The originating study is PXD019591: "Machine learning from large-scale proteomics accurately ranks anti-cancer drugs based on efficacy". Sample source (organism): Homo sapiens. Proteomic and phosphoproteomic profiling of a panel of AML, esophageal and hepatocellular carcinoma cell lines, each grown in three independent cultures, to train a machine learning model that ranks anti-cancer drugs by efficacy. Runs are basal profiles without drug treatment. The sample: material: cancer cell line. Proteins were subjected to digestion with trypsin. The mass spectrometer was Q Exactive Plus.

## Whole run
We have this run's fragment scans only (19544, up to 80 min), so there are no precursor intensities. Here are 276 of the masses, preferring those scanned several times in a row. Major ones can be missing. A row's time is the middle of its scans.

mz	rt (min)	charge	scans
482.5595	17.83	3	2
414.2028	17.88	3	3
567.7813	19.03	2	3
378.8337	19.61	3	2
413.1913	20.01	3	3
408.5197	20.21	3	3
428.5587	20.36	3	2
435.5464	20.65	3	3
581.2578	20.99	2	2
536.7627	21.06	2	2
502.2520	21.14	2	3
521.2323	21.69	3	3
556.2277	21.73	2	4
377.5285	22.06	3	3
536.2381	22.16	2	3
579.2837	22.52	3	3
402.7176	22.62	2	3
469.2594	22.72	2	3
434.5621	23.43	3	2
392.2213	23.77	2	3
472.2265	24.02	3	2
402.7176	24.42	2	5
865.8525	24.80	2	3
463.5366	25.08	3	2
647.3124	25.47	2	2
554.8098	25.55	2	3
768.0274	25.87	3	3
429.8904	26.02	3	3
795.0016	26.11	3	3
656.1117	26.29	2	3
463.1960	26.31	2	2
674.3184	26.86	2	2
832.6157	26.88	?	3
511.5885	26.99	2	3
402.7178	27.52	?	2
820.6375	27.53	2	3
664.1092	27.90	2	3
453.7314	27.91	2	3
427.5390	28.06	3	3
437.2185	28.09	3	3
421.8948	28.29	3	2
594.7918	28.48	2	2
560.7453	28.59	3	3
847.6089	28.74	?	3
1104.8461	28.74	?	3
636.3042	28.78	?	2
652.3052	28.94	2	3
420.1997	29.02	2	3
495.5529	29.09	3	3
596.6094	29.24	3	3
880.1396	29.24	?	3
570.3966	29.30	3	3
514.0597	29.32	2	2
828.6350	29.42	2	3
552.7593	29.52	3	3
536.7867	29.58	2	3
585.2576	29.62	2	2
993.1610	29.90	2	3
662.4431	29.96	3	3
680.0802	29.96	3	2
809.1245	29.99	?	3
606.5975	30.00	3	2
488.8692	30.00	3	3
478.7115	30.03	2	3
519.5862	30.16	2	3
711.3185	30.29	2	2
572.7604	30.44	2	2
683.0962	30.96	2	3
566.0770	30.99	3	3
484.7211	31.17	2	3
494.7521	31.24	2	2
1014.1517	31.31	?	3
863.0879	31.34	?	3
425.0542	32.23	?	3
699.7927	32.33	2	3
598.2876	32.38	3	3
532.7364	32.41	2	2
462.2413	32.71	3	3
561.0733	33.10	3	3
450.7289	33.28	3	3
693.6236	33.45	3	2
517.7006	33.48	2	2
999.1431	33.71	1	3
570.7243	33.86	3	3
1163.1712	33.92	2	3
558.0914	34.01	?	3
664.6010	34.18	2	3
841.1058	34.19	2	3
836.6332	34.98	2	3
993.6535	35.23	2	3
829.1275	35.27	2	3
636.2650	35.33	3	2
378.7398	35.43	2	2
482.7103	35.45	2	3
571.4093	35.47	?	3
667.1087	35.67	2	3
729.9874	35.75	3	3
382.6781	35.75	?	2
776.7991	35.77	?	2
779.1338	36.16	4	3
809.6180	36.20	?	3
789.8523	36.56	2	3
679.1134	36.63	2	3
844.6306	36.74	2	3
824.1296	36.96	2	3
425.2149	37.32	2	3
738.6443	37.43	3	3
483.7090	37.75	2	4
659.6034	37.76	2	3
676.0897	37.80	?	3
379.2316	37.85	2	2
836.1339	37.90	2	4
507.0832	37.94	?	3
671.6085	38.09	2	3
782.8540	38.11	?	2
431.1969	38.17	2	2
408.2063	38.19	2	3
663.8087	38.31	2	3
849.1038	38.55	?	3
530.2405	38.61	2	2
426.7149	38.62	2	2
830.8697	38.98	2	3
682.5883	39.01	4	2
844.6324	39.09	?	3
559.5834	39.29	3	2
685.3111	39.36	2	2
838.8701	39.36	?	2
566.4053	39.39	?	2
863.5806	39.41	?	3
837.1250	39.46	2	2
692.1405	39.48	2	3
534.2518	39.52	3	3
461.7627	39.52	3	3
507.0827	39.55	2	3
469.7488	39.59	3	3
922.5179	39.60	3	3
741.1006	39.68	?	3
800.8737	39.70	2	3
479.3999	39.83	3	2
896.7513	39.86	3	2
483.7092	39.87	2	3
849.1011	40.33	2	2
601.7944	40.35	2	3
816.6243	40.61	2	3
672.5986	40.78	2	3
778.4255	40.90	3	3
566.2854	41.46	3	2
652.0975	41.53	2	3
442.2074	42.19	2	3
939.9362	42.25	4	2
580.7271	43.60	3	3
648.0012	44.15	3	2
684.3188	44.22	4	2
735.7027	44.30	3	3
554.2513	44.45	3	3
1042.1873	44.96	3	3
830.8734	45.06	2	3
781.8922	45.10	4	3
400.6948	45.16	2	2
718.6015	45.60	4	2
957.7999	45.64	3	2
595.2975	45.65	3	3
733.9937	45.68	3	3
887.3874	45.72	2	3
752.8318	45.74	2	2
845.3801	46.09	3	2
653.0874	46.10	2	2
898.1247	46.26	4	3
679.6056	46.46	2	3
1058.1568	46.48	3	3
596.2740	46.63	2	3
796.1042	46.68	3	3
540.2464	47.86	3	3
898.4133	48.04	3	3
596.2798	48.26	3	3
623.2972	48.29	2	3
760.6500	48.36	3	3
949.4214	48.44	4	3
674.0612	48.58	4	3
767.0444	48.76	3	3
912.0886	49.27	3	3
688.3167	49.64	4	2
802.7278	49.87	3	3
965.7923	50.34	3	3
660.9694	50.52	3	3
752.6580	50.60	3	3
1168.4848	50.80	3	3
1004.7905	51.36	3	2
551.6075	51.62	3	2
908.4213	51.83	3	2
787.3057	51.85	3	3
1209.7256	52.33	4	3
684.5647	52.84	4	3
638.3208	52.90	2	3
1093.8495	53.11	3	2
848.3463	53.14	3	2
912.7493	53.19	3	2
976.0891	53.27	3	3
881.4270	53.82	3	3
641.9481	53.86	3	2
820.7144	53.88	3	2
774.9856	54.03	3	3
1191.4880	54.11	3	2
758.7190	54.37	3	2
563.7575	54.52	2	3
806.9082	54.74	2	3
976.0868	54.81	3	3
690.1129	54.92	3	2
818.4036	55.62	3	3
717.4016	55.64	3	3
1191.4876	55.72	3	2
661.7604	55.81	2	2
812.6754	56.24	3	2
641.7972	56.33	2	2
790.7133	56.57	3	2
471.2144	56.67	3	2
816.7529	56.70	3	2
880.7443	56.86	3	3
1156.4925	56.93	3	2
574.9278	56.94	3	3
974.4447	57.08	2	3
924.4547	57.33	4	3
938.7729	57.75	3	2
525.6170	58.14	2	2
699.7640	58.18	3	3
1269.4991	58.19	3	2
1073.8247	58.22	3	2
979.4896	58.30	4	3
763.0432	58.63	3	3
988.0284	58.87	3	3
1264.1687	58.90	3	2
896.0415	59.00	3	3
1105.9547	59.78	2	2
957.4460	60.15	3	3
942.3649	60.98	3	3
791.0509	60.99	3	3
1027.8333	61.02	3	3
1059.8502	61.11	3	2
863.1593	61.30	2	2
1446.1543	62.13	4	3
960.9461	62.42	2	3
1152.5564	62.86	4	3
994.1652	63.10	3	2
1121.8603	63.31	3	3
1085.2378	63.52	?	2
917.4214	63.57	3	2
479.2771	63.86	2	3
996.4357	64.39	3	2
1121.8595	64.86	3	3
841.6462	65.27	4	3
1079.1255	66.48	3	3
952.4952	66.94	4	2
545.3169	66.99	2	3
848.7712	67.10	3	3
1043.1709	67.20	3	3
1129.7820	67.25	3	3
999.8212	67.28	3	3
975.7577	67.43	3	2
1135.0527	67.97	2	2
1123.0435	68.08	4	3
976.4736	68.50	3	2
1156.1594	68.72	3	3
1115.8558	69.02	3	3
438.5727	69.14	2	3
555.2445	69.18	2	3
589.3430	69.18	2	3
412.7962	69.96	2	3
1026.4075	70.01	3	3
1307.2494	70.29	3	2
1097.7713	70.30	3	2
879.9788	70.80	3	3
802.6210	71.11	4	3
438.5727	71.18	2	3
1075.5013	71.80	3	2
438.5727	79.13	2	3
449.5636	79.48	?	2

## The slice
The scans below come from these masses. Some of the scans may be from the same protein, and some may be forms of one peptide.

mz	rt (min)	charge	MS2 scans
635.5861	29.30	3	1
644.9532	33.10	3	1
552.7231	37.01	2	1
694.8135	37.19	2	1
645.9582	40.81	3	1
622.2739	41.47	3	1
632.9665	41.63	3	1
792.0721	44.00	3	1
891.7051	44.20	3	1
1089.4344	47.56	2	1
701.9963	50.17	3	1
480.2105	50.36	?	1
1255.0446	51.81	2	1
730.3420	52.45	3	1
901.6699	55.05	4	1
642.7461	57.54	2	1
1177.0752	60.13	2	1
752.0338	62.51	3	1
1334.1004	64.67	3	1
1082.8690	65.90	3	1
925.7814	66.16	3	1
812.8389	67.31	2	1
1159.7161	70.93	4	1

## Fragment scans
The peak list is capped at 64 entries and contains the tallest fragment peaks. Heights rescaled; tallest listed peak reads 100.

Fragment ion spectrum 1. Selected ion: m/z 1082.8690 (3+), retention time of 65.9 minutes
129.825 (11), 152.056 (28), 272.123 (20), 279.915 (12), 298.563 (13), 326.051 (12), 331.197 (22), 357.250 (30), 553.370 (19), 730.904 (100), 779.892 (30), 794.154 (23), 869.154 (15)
ID: DGVLTLANNVT[Phospho]PAKDVPPLSETEAT[Phospho]PVPIK (30%); alternatively DGVLTLANNVT[Phospho]PAKDVPPLS[Phospho]ETEATPVPIK (15%); alternatively DGVLTLANNVT[Phospho]PAKDVPPLSET[Phospho]EATPVPIK (5%); alternatively DGVLT[Phospho]LANNVTPAKDVPPLSETEAT[Phospho]PVPIK (5%); alternatively none of these (45%)
The site of the modification is ambiguous.
From: Microtubule-associated protein 4 (MAP4, P27816), if the peptide is right
Ion assignments for the leading candidate:
357.25 → y3
553.37 → y5
779.89 → y14 2+
272.12 → b3
730.90 → y14-H3PO4 2+

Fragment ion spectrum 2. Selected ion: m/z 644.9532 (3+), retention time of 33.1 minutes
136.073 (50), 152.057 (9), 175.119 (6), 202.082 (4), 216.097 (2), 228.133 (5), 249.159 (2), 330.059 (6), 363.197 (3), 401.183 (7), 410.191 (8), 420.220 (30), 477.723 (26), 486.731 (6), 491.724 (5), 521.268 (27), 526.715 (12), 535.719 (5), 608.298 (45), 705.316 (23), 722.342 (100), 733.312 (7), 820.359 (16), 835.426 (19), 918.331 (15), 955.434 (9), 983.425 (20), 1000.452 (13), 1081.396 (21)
ID: QSLTHGS[Phospho]SGYINSTGSTR (35%); alternatively QSLT[Phospho]HGSSGYINSTGSTR (25%); alternatively QSLTHGSS[Phospho]GYINSTGSTR (15%); alternatively QS[Phospho]LTHGSSGYINSTGSTR (15%)
The site of the modification is ambiguous.
From: Collagen alpha-1(XVII) chain (COL17A1, Q9UMD9)
Ion assignments for the leading candidate:
175.12 → y1
363.20 → y3
420.22 → y4
521.27 → y5
608.30 → y6
722.34 → y7
835.43 → y8
216.10 → b2
705.32 → y7-NH3
918.33 → b9-NH3
1000.45 → b10-H3PO4
1081.40 → b10-NH3
202.08 → internal NS
228.13 → internal IN

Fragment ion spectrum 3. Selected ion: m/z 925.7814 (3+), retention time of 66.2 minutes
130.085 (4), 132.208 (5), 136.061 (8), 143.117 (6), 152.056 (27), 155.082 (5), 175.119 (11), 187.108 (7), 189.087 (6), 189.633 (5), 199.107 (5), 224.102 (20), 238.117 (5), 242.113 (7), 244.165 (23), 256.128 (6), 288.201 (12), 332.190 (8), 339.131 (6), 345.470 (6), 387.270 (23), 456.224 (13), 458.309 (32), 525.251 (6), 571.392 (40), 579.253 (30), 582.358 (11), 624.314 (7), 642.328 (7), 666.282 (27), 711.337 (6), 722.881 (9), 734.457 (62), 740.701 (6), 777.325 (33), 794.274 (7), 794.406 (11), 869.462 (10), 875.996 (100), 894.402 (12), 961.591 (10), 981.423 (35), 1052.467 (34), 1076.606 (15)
ID: AVPTWASVQVVDDPGSLASVESPGT[Phospho]PK at M+1 (60%); alternatively none of these (40%)
From: Mitotic interactor and substrate of PLK1 (MISP, Q8IVT2), if the peptide is right
Ion assignments:
244.17 → y2
579.25 → y5
666.28 → y6
894.40 → y8
981.42 → y9
1052.47 → y10
130.09 → y1-NH3
777.33 → y7-H2O
794.41 → b8-H2O
143.12 → a2
224.10 → internal PGS-H2O
242.11 → internal PGS
456.22 → internal PTWA
642.33 → internal PTWASV

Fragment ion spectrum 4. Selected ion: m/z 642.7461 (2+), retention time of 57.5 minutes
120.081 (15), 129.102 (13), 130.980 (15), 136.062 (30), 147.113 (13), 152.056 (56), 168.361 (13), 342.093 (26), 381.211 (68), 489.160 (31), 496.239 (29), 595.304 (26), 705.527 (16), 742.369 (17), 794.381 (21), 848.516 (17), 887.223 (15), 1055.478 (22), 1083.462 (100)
ID: MS[Phospho]DEFVDSFK (99%)
From: Bcl2-associated agonist of cell death (BAD, Q92934)
Ion assignments:
147.11 → y1
381.21 → y3
496.24 → y4
595.30 → y5
742.37 → y6
129.10 → y1-H2O
1055.48 → y9-H3PO4
120.08 → Imm-F

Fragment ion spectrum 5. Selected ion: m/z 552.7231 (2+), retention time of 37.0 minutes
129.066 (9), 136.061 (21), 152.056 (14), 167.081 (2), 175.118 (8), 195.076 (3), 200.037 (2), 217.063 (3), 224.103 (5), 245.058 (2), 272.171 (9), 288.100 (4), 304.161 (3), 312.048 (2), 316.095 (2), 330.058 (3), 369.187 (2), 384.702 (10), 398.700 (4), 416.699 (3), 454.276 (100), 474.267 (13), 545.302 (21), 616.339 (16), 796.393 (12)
ID: SSS[Phospho]M[Oxidation]AAGLER (70%); alternatively SS[Phospho]SM[Oxidation]AAGLER (15%); alternatively S[Phospho]SSM[Oxidation]AAGLER (10%)
The site of the modification is ambiguous.
From: BAR/IMD domain-containing adapter protein 2 (BAIAP2, Q9UQB8)
Ion assignments for the leading candidate:
175.12 → y1
304.16 → y2
474.27 → y4
545.30 → y5
616.34 → y6
416.70 → y8-H3PO4 2+

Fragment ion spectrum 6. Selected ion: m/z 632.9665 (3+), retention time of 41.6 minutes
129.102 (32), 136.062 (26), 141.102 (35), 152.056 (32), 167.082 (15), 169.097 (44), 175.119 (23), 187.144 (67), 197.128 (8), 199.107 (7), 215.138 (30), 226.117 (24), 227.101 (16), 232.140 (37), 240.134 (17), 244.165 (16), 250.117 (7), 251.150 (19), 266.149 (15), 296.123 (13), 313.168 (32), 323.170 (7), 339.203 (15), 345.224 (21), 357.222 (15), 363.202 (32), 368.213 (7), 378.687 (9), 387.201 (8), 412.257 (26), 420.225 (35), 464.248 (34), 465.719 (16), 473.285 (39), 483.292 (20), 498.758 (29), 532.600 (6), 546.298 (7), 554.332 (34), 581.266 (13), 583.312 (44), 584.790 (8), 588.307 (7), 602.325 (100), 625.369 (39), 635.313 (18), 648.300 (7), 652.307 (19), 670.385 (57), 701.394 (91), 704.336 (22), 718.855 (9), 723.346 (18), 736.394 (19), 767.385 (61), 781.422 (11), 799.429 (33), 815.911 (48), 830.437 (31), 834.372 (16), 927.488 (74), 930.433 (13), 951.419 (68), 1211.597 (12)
ID: PAPPPQSQS[Phospho]PEVEQLGR (95%)
From: Nuclear pore complex protein Nup98-Nup96 (NUP98, P52948)
Ion assignments:
175.12 → y1
232.14 → y2
345.22 → y3
473.29 → y4
602.33 → y5
701.39 → y6
830.44 → y7
927.49 → y8
464.25 → y8 2+
169.10 → b2
266.15 → b3
363.20 → b4
498.76 → y9-H3PO4 2+
1211.60 → y11-H3PO4
718.86 → y13-H3PO4 2+
767.39 → y14-H3PO4 2+
815.91 → y15-H3PO4 2+
141.10 → a2
199.11 → internal PE-CO
226.12 → internal PQ
227.10 → internal PE
323.17 → internal PPQ
420.23 → internal PPPQ
635.31 → internal PPPQSQ

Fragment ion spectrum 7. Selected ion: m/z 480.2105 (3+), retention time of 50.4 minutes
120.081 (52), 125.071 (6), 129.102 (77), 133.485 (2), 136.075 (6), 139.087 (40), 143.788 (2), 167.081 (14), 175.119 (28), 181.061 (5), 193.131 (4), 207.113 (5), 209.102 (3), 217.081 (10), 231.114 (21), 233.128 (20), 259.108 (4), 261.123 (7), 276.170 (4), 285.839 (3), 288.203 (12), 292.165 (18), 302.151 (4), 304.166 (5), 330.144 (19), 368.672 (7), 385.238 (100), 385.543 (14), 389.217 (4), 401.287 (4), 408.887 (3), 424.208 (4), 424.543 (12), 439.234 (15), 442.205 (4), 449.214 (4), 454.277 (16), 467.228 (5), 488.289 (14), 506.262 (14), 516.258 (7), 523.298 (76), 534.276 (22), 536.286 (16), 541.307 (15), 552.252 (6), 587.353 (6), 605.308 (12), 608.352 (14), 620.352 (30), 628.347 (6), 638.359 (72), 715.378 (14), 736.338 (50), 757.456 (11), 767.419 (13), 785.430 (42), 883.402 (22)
ID: S[Phospho]PYKFPSS[Phospho]PLR (99%)
From: Retinoblastoma-associated protein (RB1, P06400)
Ion assignments:
175.12 → y1
288.20 → y2
193.13 → y3 2+
552.25 → y4
736.34 → y6
368.67 → y6 2+
883.40 → y7
442.21 → y7 2+
424.54 → y10 3+
454.28 → y4-H3PO4
541.31 → y5-H3PO4
638.36 → y6-H3PO4
785.43 → y7-H3PO4
167.08 → b2-H3PO4
330.14 → b3-H3PO4
605.31 → b5-H3PO4
389.22 → internal PYK
439.23 → internal YKF
536.29 → internal PYKF
120.08 → Imm-F
136.08 → Imm-Y

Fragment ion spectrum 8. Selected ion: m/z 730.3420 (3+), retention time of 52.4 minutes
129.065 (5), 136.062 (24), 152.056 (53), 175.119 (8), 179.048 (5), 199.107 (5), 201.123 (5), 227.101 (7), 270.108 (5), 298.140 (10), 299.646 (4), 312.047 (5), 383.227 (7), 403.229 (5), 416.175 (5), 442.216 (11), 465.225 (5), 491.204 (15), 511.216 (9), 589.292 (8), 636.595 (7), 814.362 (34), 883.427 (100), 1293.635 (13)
ID: GADTAPTLAPEALPS[Phospho]QGEVER (90%)
From: Proline-, glutamic acid- and leucine-rich protein 1 (PELP1, Q8IZL8)
Ion assignments:
175.12 → y1
403.23 → y3
589.29 → y5
491.20 → y8 2+
129.07 → b2
416.18 → b5
883.43 → y8-H3PO4
442.22 → y8-H3PO4 2+
1293.64 → y12-H3PO4
199.11 → internal PT
227.10 → internal PE
298.14 → internal APE
383.23 → internal APTL

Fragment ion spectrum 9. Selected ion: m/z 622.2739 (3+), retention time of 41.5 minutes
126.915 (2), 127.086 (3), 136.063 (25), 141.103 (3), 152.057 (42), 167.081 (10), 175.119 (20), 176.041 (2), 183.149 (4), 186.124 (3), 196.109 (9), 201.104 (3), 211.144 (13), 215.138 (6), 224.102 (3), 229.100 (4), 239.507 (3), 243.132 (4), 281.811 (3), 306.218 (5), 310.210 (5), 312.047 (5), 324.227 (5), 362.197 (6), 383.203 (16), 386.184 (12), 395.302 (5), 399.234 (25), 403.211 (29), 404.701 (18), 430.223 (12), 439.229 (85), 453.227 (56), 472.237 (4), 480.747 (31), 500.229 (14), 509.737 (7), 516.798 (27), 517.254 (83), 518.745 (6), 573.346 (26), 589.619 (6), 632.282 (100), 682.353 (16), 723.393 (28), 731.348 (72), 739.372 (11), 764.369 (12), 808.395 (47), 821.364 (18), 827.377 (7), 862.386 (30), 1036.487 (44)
ID: IERPGEGS[Phospho]PMVDNPMR (99%)
From: E3 ubiquitin-protein ligase UHRF1 (UHRF1, Q96T88)
Ion assignments:
175.12 → y1
403.21 → y3
517.25 → y4
632.28 → y5
731.35 → y6
862.39 → y7
243.13 → b2
399.23 → b3
682.35 → b6
739.37 → b7
386.18 → y3-NH3
500.23 → y4-NH3
827.38 → y15-H3PO4 2+
808.40 → b8-H3PO4
404.70 → b8-H3PO4 2+
453.23 → b9-H3PO4 2+
1036.49 → b10-H3PO4
518.75 → b10-H3PO4 2+
215.14 → a2
589.62 → parent-H3PO4 3+
201.10 → internal PM-CO
229.10 → internal PM
383.20 → internal ERP

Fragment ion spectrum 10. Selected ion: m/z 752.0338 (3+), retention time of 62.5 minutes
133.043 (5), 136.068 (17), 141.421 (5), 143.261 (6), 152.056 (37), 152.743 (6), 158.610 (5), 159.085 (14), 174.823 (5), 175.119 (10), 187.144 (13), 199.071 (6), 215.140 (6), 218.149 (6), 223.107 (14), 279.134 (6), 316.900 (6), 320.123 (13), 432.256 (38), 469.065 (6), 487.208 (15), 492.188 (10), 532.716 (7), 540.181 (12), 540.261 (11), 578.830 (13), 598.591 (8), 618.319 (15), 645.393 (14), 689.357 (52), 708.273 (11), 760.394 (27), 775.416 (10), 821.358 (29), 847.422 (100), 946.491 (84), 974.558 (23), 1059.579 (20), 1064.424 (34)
ID: RTS[Phospho]DPALC[Carbamidomethyl]TLIVSAAADSAVR (50%); alternatively RT[Phospho]SDPALC[Carbamidomethyl]TLIVSAAADSAVR (45%)
The site of the modification is ambiguous.
From: Elongator complex protein 2 (ELP2, Q6IA86)
Ion assignments for the leading candidate:
175.12 → y1
432.26 → y4
618.32 → y6
689.36 → y7
760.39 → y8
847.42 → y9
946.49 → y10
1059.58 → y11
540.18 → b4
708.27 → b6
821.36 → b7
1064.42 → b9-H2O
532.72 → b9-H2O 2+
187.14 → internal TL-CO
215.14 → internal TL
133.04 → Imm-C(cam)

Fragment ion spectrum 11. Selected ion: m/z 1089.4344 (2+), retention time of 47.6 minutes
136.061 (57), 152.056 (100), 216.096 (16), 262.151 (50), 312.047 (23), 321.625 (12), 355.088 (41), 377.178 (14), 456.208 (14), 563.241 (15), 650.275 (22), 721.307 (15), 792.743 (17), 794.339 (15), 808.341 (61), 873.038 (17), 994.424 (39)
ID: SQSGTLDGES[Phospho]AAWSASGEDSR (70%); alternatively SQSGT[Phospho]LDGESAAWSASGEDSR (10%); alternatively SQS[Phospho]GTLDGESAAWSASGEDSR (10%); alternatively none of these (10%)
The site of the modification is ambiguous.
From: Tuberin (TSC2, P49815)
Ion assignments for the leading candidate:
262.15 → y2
377.18 → y3
563.24 → y5
650.28 → y6
721.31 → y7
808.34 → y8
994.42 → y9
216.10 → b2

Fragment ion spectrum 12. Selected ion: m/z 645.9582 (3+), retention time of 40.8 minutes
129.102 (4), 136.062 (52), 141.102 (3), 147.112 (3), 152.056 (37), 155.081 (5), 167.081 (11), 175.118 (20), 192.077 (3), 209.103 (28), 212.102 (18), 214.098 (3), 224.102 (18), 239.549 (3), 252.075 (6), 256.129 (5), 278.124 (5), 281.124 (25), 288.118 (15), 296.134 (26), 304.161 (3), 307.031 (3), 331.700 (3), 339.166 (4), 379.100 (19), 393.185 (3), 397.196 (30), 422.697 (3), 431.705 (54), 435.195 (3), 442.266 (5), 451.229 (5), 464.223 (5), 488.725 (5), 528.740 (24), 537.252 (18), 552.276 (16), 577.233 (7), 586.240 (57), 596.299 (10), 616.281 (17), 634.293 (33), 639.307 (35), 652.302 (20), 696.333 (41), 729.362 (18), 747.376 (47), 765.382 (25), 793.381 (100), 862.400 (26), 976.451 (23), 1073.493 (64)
ID: AHSPASTLPNS[Phospho]PGSTFER (99%)
From: Collagen alpha-1(XVII) chain (COL17A1, Q9UMD9)
Ion assignments:
175.12 → y1
304.16 → y2
451.23 → y3
552.28 → y4
639.31 → y5
696.33 → y6
793.38 → y7
397.20 → y7 2+
586.24 → y10 2+
209.10 → b2
296.13 → b3
393.19 → b4
464.22 → b5
652.30 → b7
765.38 → b8
862.40 → y8-H3PO4
431.71 → y8-H3PO4 2+
976.45 → y9-H3PO4
488.73 → y9-H3PO4 2+
1073.49 → y10-H3PO4
537.25 → y10-H3PO4 2+
577.23 → y10-H2O 2+
278.12 → b3-H2O
634.29 → b7-H2O
747.38 → b8-H2O
155.08 → internal PG
212.10 → internal PN
256.13 → internal SPA
379.10 → internal PNS[Phospho]

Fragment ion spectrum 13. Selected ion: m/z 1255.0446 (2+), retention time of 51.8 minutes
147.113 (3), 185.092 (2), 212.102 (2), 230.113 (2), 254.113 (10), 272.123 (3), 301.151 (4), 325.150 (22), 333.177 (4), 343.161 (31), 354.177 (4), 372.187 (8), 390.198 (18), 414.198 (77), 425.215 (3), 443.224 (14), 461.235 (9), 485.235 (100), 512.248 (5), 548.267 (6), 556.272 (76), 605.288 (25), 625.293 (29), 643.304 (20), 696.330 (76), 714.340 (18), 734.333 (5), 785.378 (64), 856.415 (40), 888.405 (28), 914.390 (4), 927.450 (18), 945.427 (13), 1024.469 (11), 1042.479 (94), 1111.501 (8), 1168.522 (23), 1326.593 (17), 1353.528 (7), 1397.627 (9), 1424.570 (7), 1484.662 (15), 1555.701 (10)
ID: [Acetyl]-AASAAAASAAAASAASGS[Phospho]PGPGEGSAGGEK (98%)
From: Transcription intermediary factor 1-beta (TRIM28, Q13263)
Ion assignments:
147.11 → y1
333.18 → y3
390.20 → y4
461.24 → y5
548.27 → y6
605.29 → y7
734.33 → y8
888.41 → y10
945.43 → y11
1042.48 → y12
1353.53 → y15
1424.57 → y16
185.09 → b2
272.12 → b3
343.16 → b4
414.20 → b5
485.24 → b6
556.27 → b7
643.30 → b8
714.34 → b9
785.38 → b10
856.42 → b11
927.45 → b12
372.19 → y4-H2O
443.22 → y5-H2O
1024.47 → y12-H2O
1111.50 → y13-H3PO4
1168.52 → y14-H3PO4
1326.59 → y16-H3PO4
1397.63 → y17-H3PO4
1484.66 → y18-H3PO4
1555.70 → y19-H3PO4
254.11 → b3-H2O
325.15 → b4-H2O
625.29 → b8-H2O
696.33 → b9-H2O
212.10 → internal GPG
230.11 → internal ASA
301.15 → internal ASAA

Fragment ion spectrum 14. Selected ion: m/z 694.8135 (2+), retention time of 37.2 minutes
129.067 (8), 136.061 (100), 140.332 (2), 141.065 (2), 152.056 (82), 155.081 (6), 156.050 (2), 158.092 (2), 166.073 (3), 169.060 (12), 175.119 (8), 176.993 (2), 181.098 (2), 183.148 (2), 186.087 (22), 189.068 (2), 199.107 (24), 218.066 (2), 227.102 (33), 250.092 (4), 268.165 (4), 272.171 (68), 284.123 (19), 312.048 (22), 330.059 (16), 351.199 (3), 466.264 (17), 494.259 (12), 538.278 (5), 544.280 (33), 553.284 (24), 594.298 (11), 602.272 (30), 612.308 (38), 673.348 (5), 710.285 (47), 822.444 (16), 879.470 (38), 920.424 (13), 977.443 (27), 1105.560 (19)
ID: GQPEGPLPSSS[Phospho]PR (85%); alternatively GQPEGPLPS[Phospho]SSPR (5%); alternatively GQPEGPLPSS[Phospho]SPR (5%)
The site of the modification is ambiguous.
From: Tuberin (TSC2, P49815)
Ion assignments for the leading candidate:
175.12 → y1
272.17 → y2
710.29 → y6
920.42 → y8
977.44 → y9
602.27 → y11 2+
186.09 → b2
612.31 → y6-H3PO4
822.44 → y8-H3PO4
879.47 → y9-H3PO4
1105.56 → y11-H3PO4
553.28 → y11-H3PO4 2+
169.06 → b2-NH3
158.09 → a2
155.08 → internal GP
199.11 → internal PE-CO
227.10 → internal PE
268.17 → internal GPL
284.12 → internal PEG
494.26 → internal PEGPL

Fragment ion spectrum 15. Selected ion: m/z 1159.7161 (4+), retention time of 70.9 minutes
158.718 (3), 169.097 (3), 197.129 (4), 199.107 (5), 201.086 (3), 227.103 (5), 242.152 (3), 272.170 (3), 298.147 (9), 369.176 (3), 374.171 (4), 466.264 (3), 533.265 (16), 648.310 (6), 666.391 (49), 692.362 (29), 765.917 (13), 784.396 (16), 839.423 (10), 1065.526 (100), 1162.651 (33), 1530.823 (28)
ID: none found

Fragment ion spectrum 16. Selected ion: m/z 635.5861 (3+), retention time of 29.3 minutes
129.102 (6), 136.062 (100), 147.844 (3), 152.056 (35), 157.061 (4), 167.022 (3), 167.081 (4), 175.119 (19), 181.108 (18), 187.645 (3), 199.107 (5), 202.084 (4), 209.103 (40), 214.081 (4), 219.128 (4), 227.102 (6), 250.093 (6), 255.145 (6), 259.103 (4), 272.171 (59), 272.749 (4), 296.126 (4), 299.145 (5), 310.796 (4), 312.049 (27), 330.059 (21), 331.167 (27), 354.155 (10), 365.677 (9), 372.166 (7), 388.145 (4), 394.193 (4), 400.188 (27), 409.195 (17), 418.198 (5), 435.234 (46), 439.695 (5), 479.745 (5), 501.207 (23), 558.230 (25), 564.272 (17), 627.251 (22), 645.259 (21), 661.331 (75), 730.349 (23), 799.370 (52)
ID: HAYEGSSSGNSS[Phospho]PEYPR (98%)
From: Collagen alpha-1(XVII) chain (COL17A1, Q9UMD9)
Ion assignments:
175.12 → y1
272.17 → y2
435.23 → y3
564.27 → y4
661.33 → y5
331.17 → y5 2+
209.10 → b2
372.17 → b3
501.21 → b4
558.23 → b5
645.26 → b6
255.15 → y2-NH3
730.35 → y6-H3PO4
365.68 → y6-H3PO4 2+
409.20 → y7-H3PO4 2+
354.16 → b3-H2O
627.25 → b6-H2O
181.11 → a2
199.11 → internal PE-CO
202.08 → internal NS
227.10 → internal PE
259.10 → internal SGN

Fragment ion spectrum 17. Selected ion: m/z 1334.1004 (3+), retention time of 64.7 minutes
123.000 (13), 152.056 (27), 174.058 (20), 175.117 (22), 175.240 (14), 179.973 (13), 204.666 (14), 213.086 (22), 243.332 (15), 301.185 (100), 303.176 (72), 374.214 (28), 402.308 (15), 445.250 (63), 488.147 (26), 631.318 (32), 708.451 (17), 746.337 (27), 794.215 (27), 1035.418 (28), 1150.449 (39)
ID: [Acetyl]-MDDPDC[Carbamidomethyl]DS[Phospho]TWEEDEEDAEDAEDEDC[Carbamidomethyl]EDGEAAGAR (55%); alternatively [Acetyl]-MDDPDC[Carbamidomethyl]DST[Phospho]WEEDEEDAEDAEDEDC[Carbamidomethyl]EDGEAAGAR (30%)
The site of the modification is ambiguous.
From: Opioid growth factor receptor (OGFR, Q9NZT2)
Ion assignments for the leading candidate:
175.12 → y1
303.18 → y3
374.21 → y4
445.25 → y5
631.32 → y7
746.34 → y8
1035.42 → y10
1150.45 → y11
174.06 → b1
213.09 → internal DP
488.15 → internal DPDC[Carbamidomethyl]

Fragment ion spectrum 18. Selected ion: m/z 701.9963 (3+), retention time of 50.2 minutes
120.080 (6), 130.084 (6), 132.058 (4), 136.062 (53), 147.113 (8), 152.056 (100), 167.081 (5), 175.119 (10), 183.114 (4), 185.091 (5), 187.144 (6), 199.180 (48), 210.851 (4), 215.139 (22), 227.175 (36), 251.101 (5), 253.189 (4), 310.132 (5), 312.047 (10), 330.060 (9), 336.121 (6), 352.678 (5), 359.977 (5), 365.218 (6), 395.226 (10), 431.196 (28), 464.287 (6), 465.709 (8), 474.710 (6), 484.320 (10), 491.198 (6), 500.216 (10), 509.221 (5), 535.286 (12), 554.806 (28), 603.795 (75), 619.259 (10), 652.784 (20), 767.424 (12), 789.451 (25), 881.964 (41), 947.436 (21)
ID: THDHQLESSLS[Phospho]PVEVFAK (55%); alternatively THDHQLESS[Phospho]LSPVEVFAK (20%); alternatively THDHQLES[Phospho]SLSPVEVFAK (15%)
The site of the modification is ambiguous.
From: Kinetochore-associated protein DSN1 homolog (DSN1, Q9H410)
Ion assignments for the leading candidate:
147.11 → y1
365.22 → y3
183.11 → y3 2+
464.29 → y4
789.45 → y7
395.23 → y7 2+
491.20 → b4
619.26 → b5
310.13 → b5 2+
431.20 → b7 2+
474.71 → b8 2+
130.08 → y1-NH3
465.71 → b8-H2O 2+
509.22 → b9-H2O 2+
120.08 → Imm-F

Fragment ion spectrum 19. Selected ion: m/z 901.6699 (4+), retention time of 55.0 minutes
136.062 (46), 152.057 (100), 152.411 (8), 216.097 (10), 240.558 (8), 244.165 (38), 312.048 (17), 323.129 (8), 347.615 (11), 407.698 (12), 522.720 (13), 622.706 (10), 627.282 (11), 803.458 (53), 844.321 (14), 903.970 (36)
ID: DHSSSIGC[Carbamidomethyl]LSSDAIISS[Phospho]PENTHAANSIVSQTIPK (35%); alternatively DHSSSIGC[Carbamidomethyl]LSS[Phospho]DAIISSPENTHAANSIVSQTIPK (10%); alternatively DHSSSIGC[Carbamidomethyl]LSSDAIIS[Phospho]SPENTHAANSIVSQTIPK (10%); alternatively none of these (45%)
The site of the modification is ambiguous.
From: Coiled-coil domain-containing protein 91 (CCDC91, Q7Z6B0), if the peptide is right
Ion assignments for the leading candidate:
244.17 → y2
903.97 → y17 2+
844.32 → b8
522.72 → b10 2+

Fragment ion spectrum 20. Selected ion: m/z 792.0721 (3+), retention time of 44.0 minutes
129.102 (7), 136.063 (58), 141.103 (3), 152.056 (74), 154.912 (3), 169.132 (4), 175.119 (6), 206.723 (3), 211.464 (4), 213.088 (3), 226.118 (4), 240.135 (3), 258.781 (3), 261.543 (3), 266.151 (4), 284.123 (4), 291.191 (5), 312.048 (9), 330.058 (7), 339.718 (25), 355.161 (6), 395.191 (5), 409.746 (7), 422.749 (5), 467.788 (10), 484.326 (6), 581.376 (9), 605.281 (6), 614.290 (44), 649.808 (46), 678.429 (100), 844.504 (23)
ID: EATAQKPTGSVGSTVTT[Phospho]PPPLVR (20%); alternatively EATAQKPTGSVGSTVT[Phospho]TPPPLVR (15%); alternatively EATAQKPTGSVGST[Phospho]VTTPPPLVR (10%); alternatively EATAQKPTGS[Phospho]VGSTVTTPPPLVR (5%); alternatively none of these (50%)
The site of the modification is ambiguous.
From: Transcriptional repressor p66-alpha (GATAD2A, Q86YP4), if the peptide is right
Ion assignments for the leading candidate:
175.12 → y1
484.33 → y4
581.38 → y5
291.19 → y5 2+
678.43 → y6
339.72 → y6 2+
284.12 → b3-H2O
355.16 → b4-H2O
649.81 → b14-NH3 2+

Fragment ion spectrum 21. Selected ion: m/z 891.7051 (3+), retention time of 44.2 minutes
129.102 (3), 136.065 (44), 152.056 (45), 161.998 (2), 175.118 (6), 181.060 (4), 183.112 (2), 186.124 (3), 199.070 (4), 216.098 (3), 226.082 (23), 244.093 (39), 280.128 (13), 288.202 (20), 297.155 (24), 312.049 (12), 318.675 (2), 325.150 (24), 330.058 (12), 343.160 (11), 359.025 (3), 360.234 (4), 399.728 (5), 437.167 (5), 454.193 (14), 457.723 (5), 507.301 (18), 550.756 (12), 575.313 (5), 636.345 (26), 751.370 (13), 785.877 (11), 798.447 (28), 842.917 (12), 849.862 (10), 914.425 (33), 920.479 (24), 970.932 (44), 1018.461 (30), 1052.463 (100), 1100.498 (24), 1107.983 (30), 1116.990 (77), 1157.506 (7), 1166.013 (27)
ID: ENVEYIEREES[Phospho]DGEYDEFGRK (99%)
From: Zinc finger Ran-binding domain-containing protein 2 (ZRANB2, O95218)
Ion assignments:
360.23 → y3
507.30 → y4
636.35 → y5
318.68 → y5 2+
751.37 → y6
914.43 → y7
457.72 → y7 2+
1100.50 → y9
550.76 → y9 2+
244.09 → b2
343.16 → b3
129.10 → y1-H2O
849.86 → y14-H3PO4 2+
970.93 → y16-H3PO4 2+
1052.46 → y17-H3PO4 2+
1116.99 → y18-H3PO4 2+
226.08 → b2-H2O
325.15 → b3-H2O
454.19 → b4-H2O
216.10 → a2

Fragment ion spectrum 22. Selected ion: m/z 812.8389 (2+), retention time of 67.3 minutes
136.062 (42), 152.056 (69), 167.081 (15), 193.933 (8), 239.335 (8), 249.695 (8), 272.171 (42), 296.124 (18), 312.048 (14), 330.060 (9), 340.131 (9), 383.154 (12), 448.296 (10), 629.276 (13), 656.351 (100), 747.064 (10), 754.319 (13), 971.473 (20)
ID: [Gln->pyro-Glu]-QMPSESLDPAFS[Phospho]PR (60%); alternatively none of these (40%)
From: BRISC complex subunit Abraxas 2 (ABRAXAS2, Q15018), if the peptide is right
Ion assignments:
272.17 → y2
754.32 → y6
340.13 → b3
656.35 → y6-H3PO4
629.28 → internal PSESLD

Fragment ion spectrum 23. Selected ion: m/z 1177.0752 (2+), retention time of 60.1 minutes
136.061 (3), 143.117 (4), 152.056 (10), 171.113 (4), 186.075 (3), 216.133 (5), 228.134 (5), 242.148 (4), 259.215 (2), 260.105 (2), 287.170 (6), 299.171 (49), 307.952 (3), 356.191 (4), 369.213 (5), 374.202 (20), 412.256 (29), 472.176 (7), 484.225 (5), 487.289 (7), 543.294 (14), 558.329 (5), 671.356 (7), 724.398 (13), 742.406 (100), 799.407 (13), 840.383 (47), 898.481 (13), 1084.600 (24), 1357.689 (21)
ID: AVQLMQQVASN[Deamidated]GATLPSALS[Phospho]ASK (90%)
From: BAR/IMD domain-containing adapter protein 2 (BAIAP2, Q9UQB8)
Ion assignments:
472.18 → y4
840.38 → y8
171.11 → b2
299.17 → b3
412.26 → b4
543.29 → b5
671.36 → b6
799.41 → b7
898.48 → b8
216.13 → y2-H2O
287.17 → y3-H2O
374.20 → y4-H3PO4
487.29 → y5-H3PO4
558.33 → y6-H3PO4
742.41 → y8-H3PO4
1084.60 → y12-H3PO4
1357.69 → y15-H3PO4
143.12 → a2
228.13 → internal VQ
242.15 → internal QL
260.11 → internal MQ
356.19 → internal QQV
369.21 → internal LPSA

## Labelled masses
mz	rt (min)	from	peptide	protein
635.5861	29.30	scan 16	HAYEGSSSGNSS[Phospho]PEYPR	COL17A1
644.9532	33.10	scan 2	QSLTHGS[Phospho]SGYINSTGSTR (site uncertain)	COL17A1
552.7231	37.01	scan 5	SSS[Phospho]M[Oxidation]AAGLER (site uncertain)	BAIAP2
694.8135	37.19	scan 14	GQPEGPLPSSS[Phospho]PR (site uncertain)	TSC2
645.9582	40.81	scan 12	AHSPASTLPNS[Phospho]PGSTFER	COL17A1
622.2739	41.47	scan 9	IERPGEGS[Phospho]PMVDNPMR	UHRF1
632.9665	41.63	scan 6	PAPPPQSQS[Phospho]PEVEQLGR	NUP98
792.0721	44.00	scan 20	EATAQKPTGSVGSTVTT[Phospho]PPPLVR (only a guess)	GATAD2A, if the peptide is right
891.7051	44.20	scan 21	ENVEYIEREES[Phospho]DGEYDEFGRK	ZRANB2
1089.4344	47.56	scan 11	SQSGTLDGES[Phospho]AAWSASGEDSR (site uncertain)	TSC2
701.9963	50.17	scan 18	THDHQLESSLS[Phospho]PVEVFAK (site uncertain)	DSN1
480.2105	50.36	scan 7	S[Phospho]PYKFPSS[Phospho]PLR	RB1
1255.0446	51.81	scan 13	[Acetyl]-AASAAAASAAAASAASGS[Phospho]PGPGEGSAGGEK	TRIM28
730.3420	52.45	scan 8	GADTAPTLAPEALPS[Phospho]QGEVER	PELP1
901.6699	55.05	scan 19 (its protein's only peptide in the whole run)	DHSSSIGC[Carbamidomethyl]LSSDAIISS[Phospho]PENTHAANSIVSQTIPK (only a guess)	CCDC91, if the peptide is right (rests on one peptide)
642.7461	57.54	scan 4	MS[Phospho]DEFVDSFK	BAD
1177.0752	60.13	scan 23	AVQLMQQVASN[Deamidated]GATLPSALS[Phospho]ASK	BAIAP2
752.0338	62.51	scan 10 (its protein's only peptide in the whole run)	RTS[Phospho]DPALC[Carbamidomethyl]TLIVSAAADSAVR (site uncertain)	ELP2 (rests on one peptide)
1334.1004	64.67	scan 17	[Acetyl]-MDDPDC[Carbamidomethyl]DS[Phospho]TWEEDEEDAEDAEDEDC[Carbamidomethyl]EDGEAAGAR (site uncertain)	OGFR
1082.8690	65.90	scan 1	DGVLTLANNVT[Phospho]PAKDVPPLSETEAT[Phospho]PVPIK (only a guess)	MAP4, if the peptide is right
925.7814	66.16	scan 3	AVPTWASVQVVDDPGSLASVESPGT[Phospho]PK at M+1 (uncertain)	MISP, if the peptide is right
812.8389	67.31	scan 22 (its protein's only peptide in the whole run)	[Gln->pyro-Glu]-QMPSESLDPAFS[Phospho]PR (uncertain)	ABRAXAS2, if the peptide is right (rests on one peptide)
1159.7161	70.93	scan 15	unassigned	-

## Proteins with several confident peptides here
- Scans 2, 12 and 16: 3 peptides of Collagen alpha-1(XVII) chain (COL17A1, Q9UMD9). These scans cover residues 55-72, 83-100 and 107-123 of its 1497 residues.
- Scans 5 and 23: 2 peptides of BAR/IMD domain-containing adapter protein 2 (BAIAP2, Q9UQB8). These scans cover residues 240-262 and 364-373 of its 552 residues.
- Scans 11 and 14: 2 peptides of Tuberin (TSC2, P49815). These scans cover residues 1418-1451 of its 1807 residues.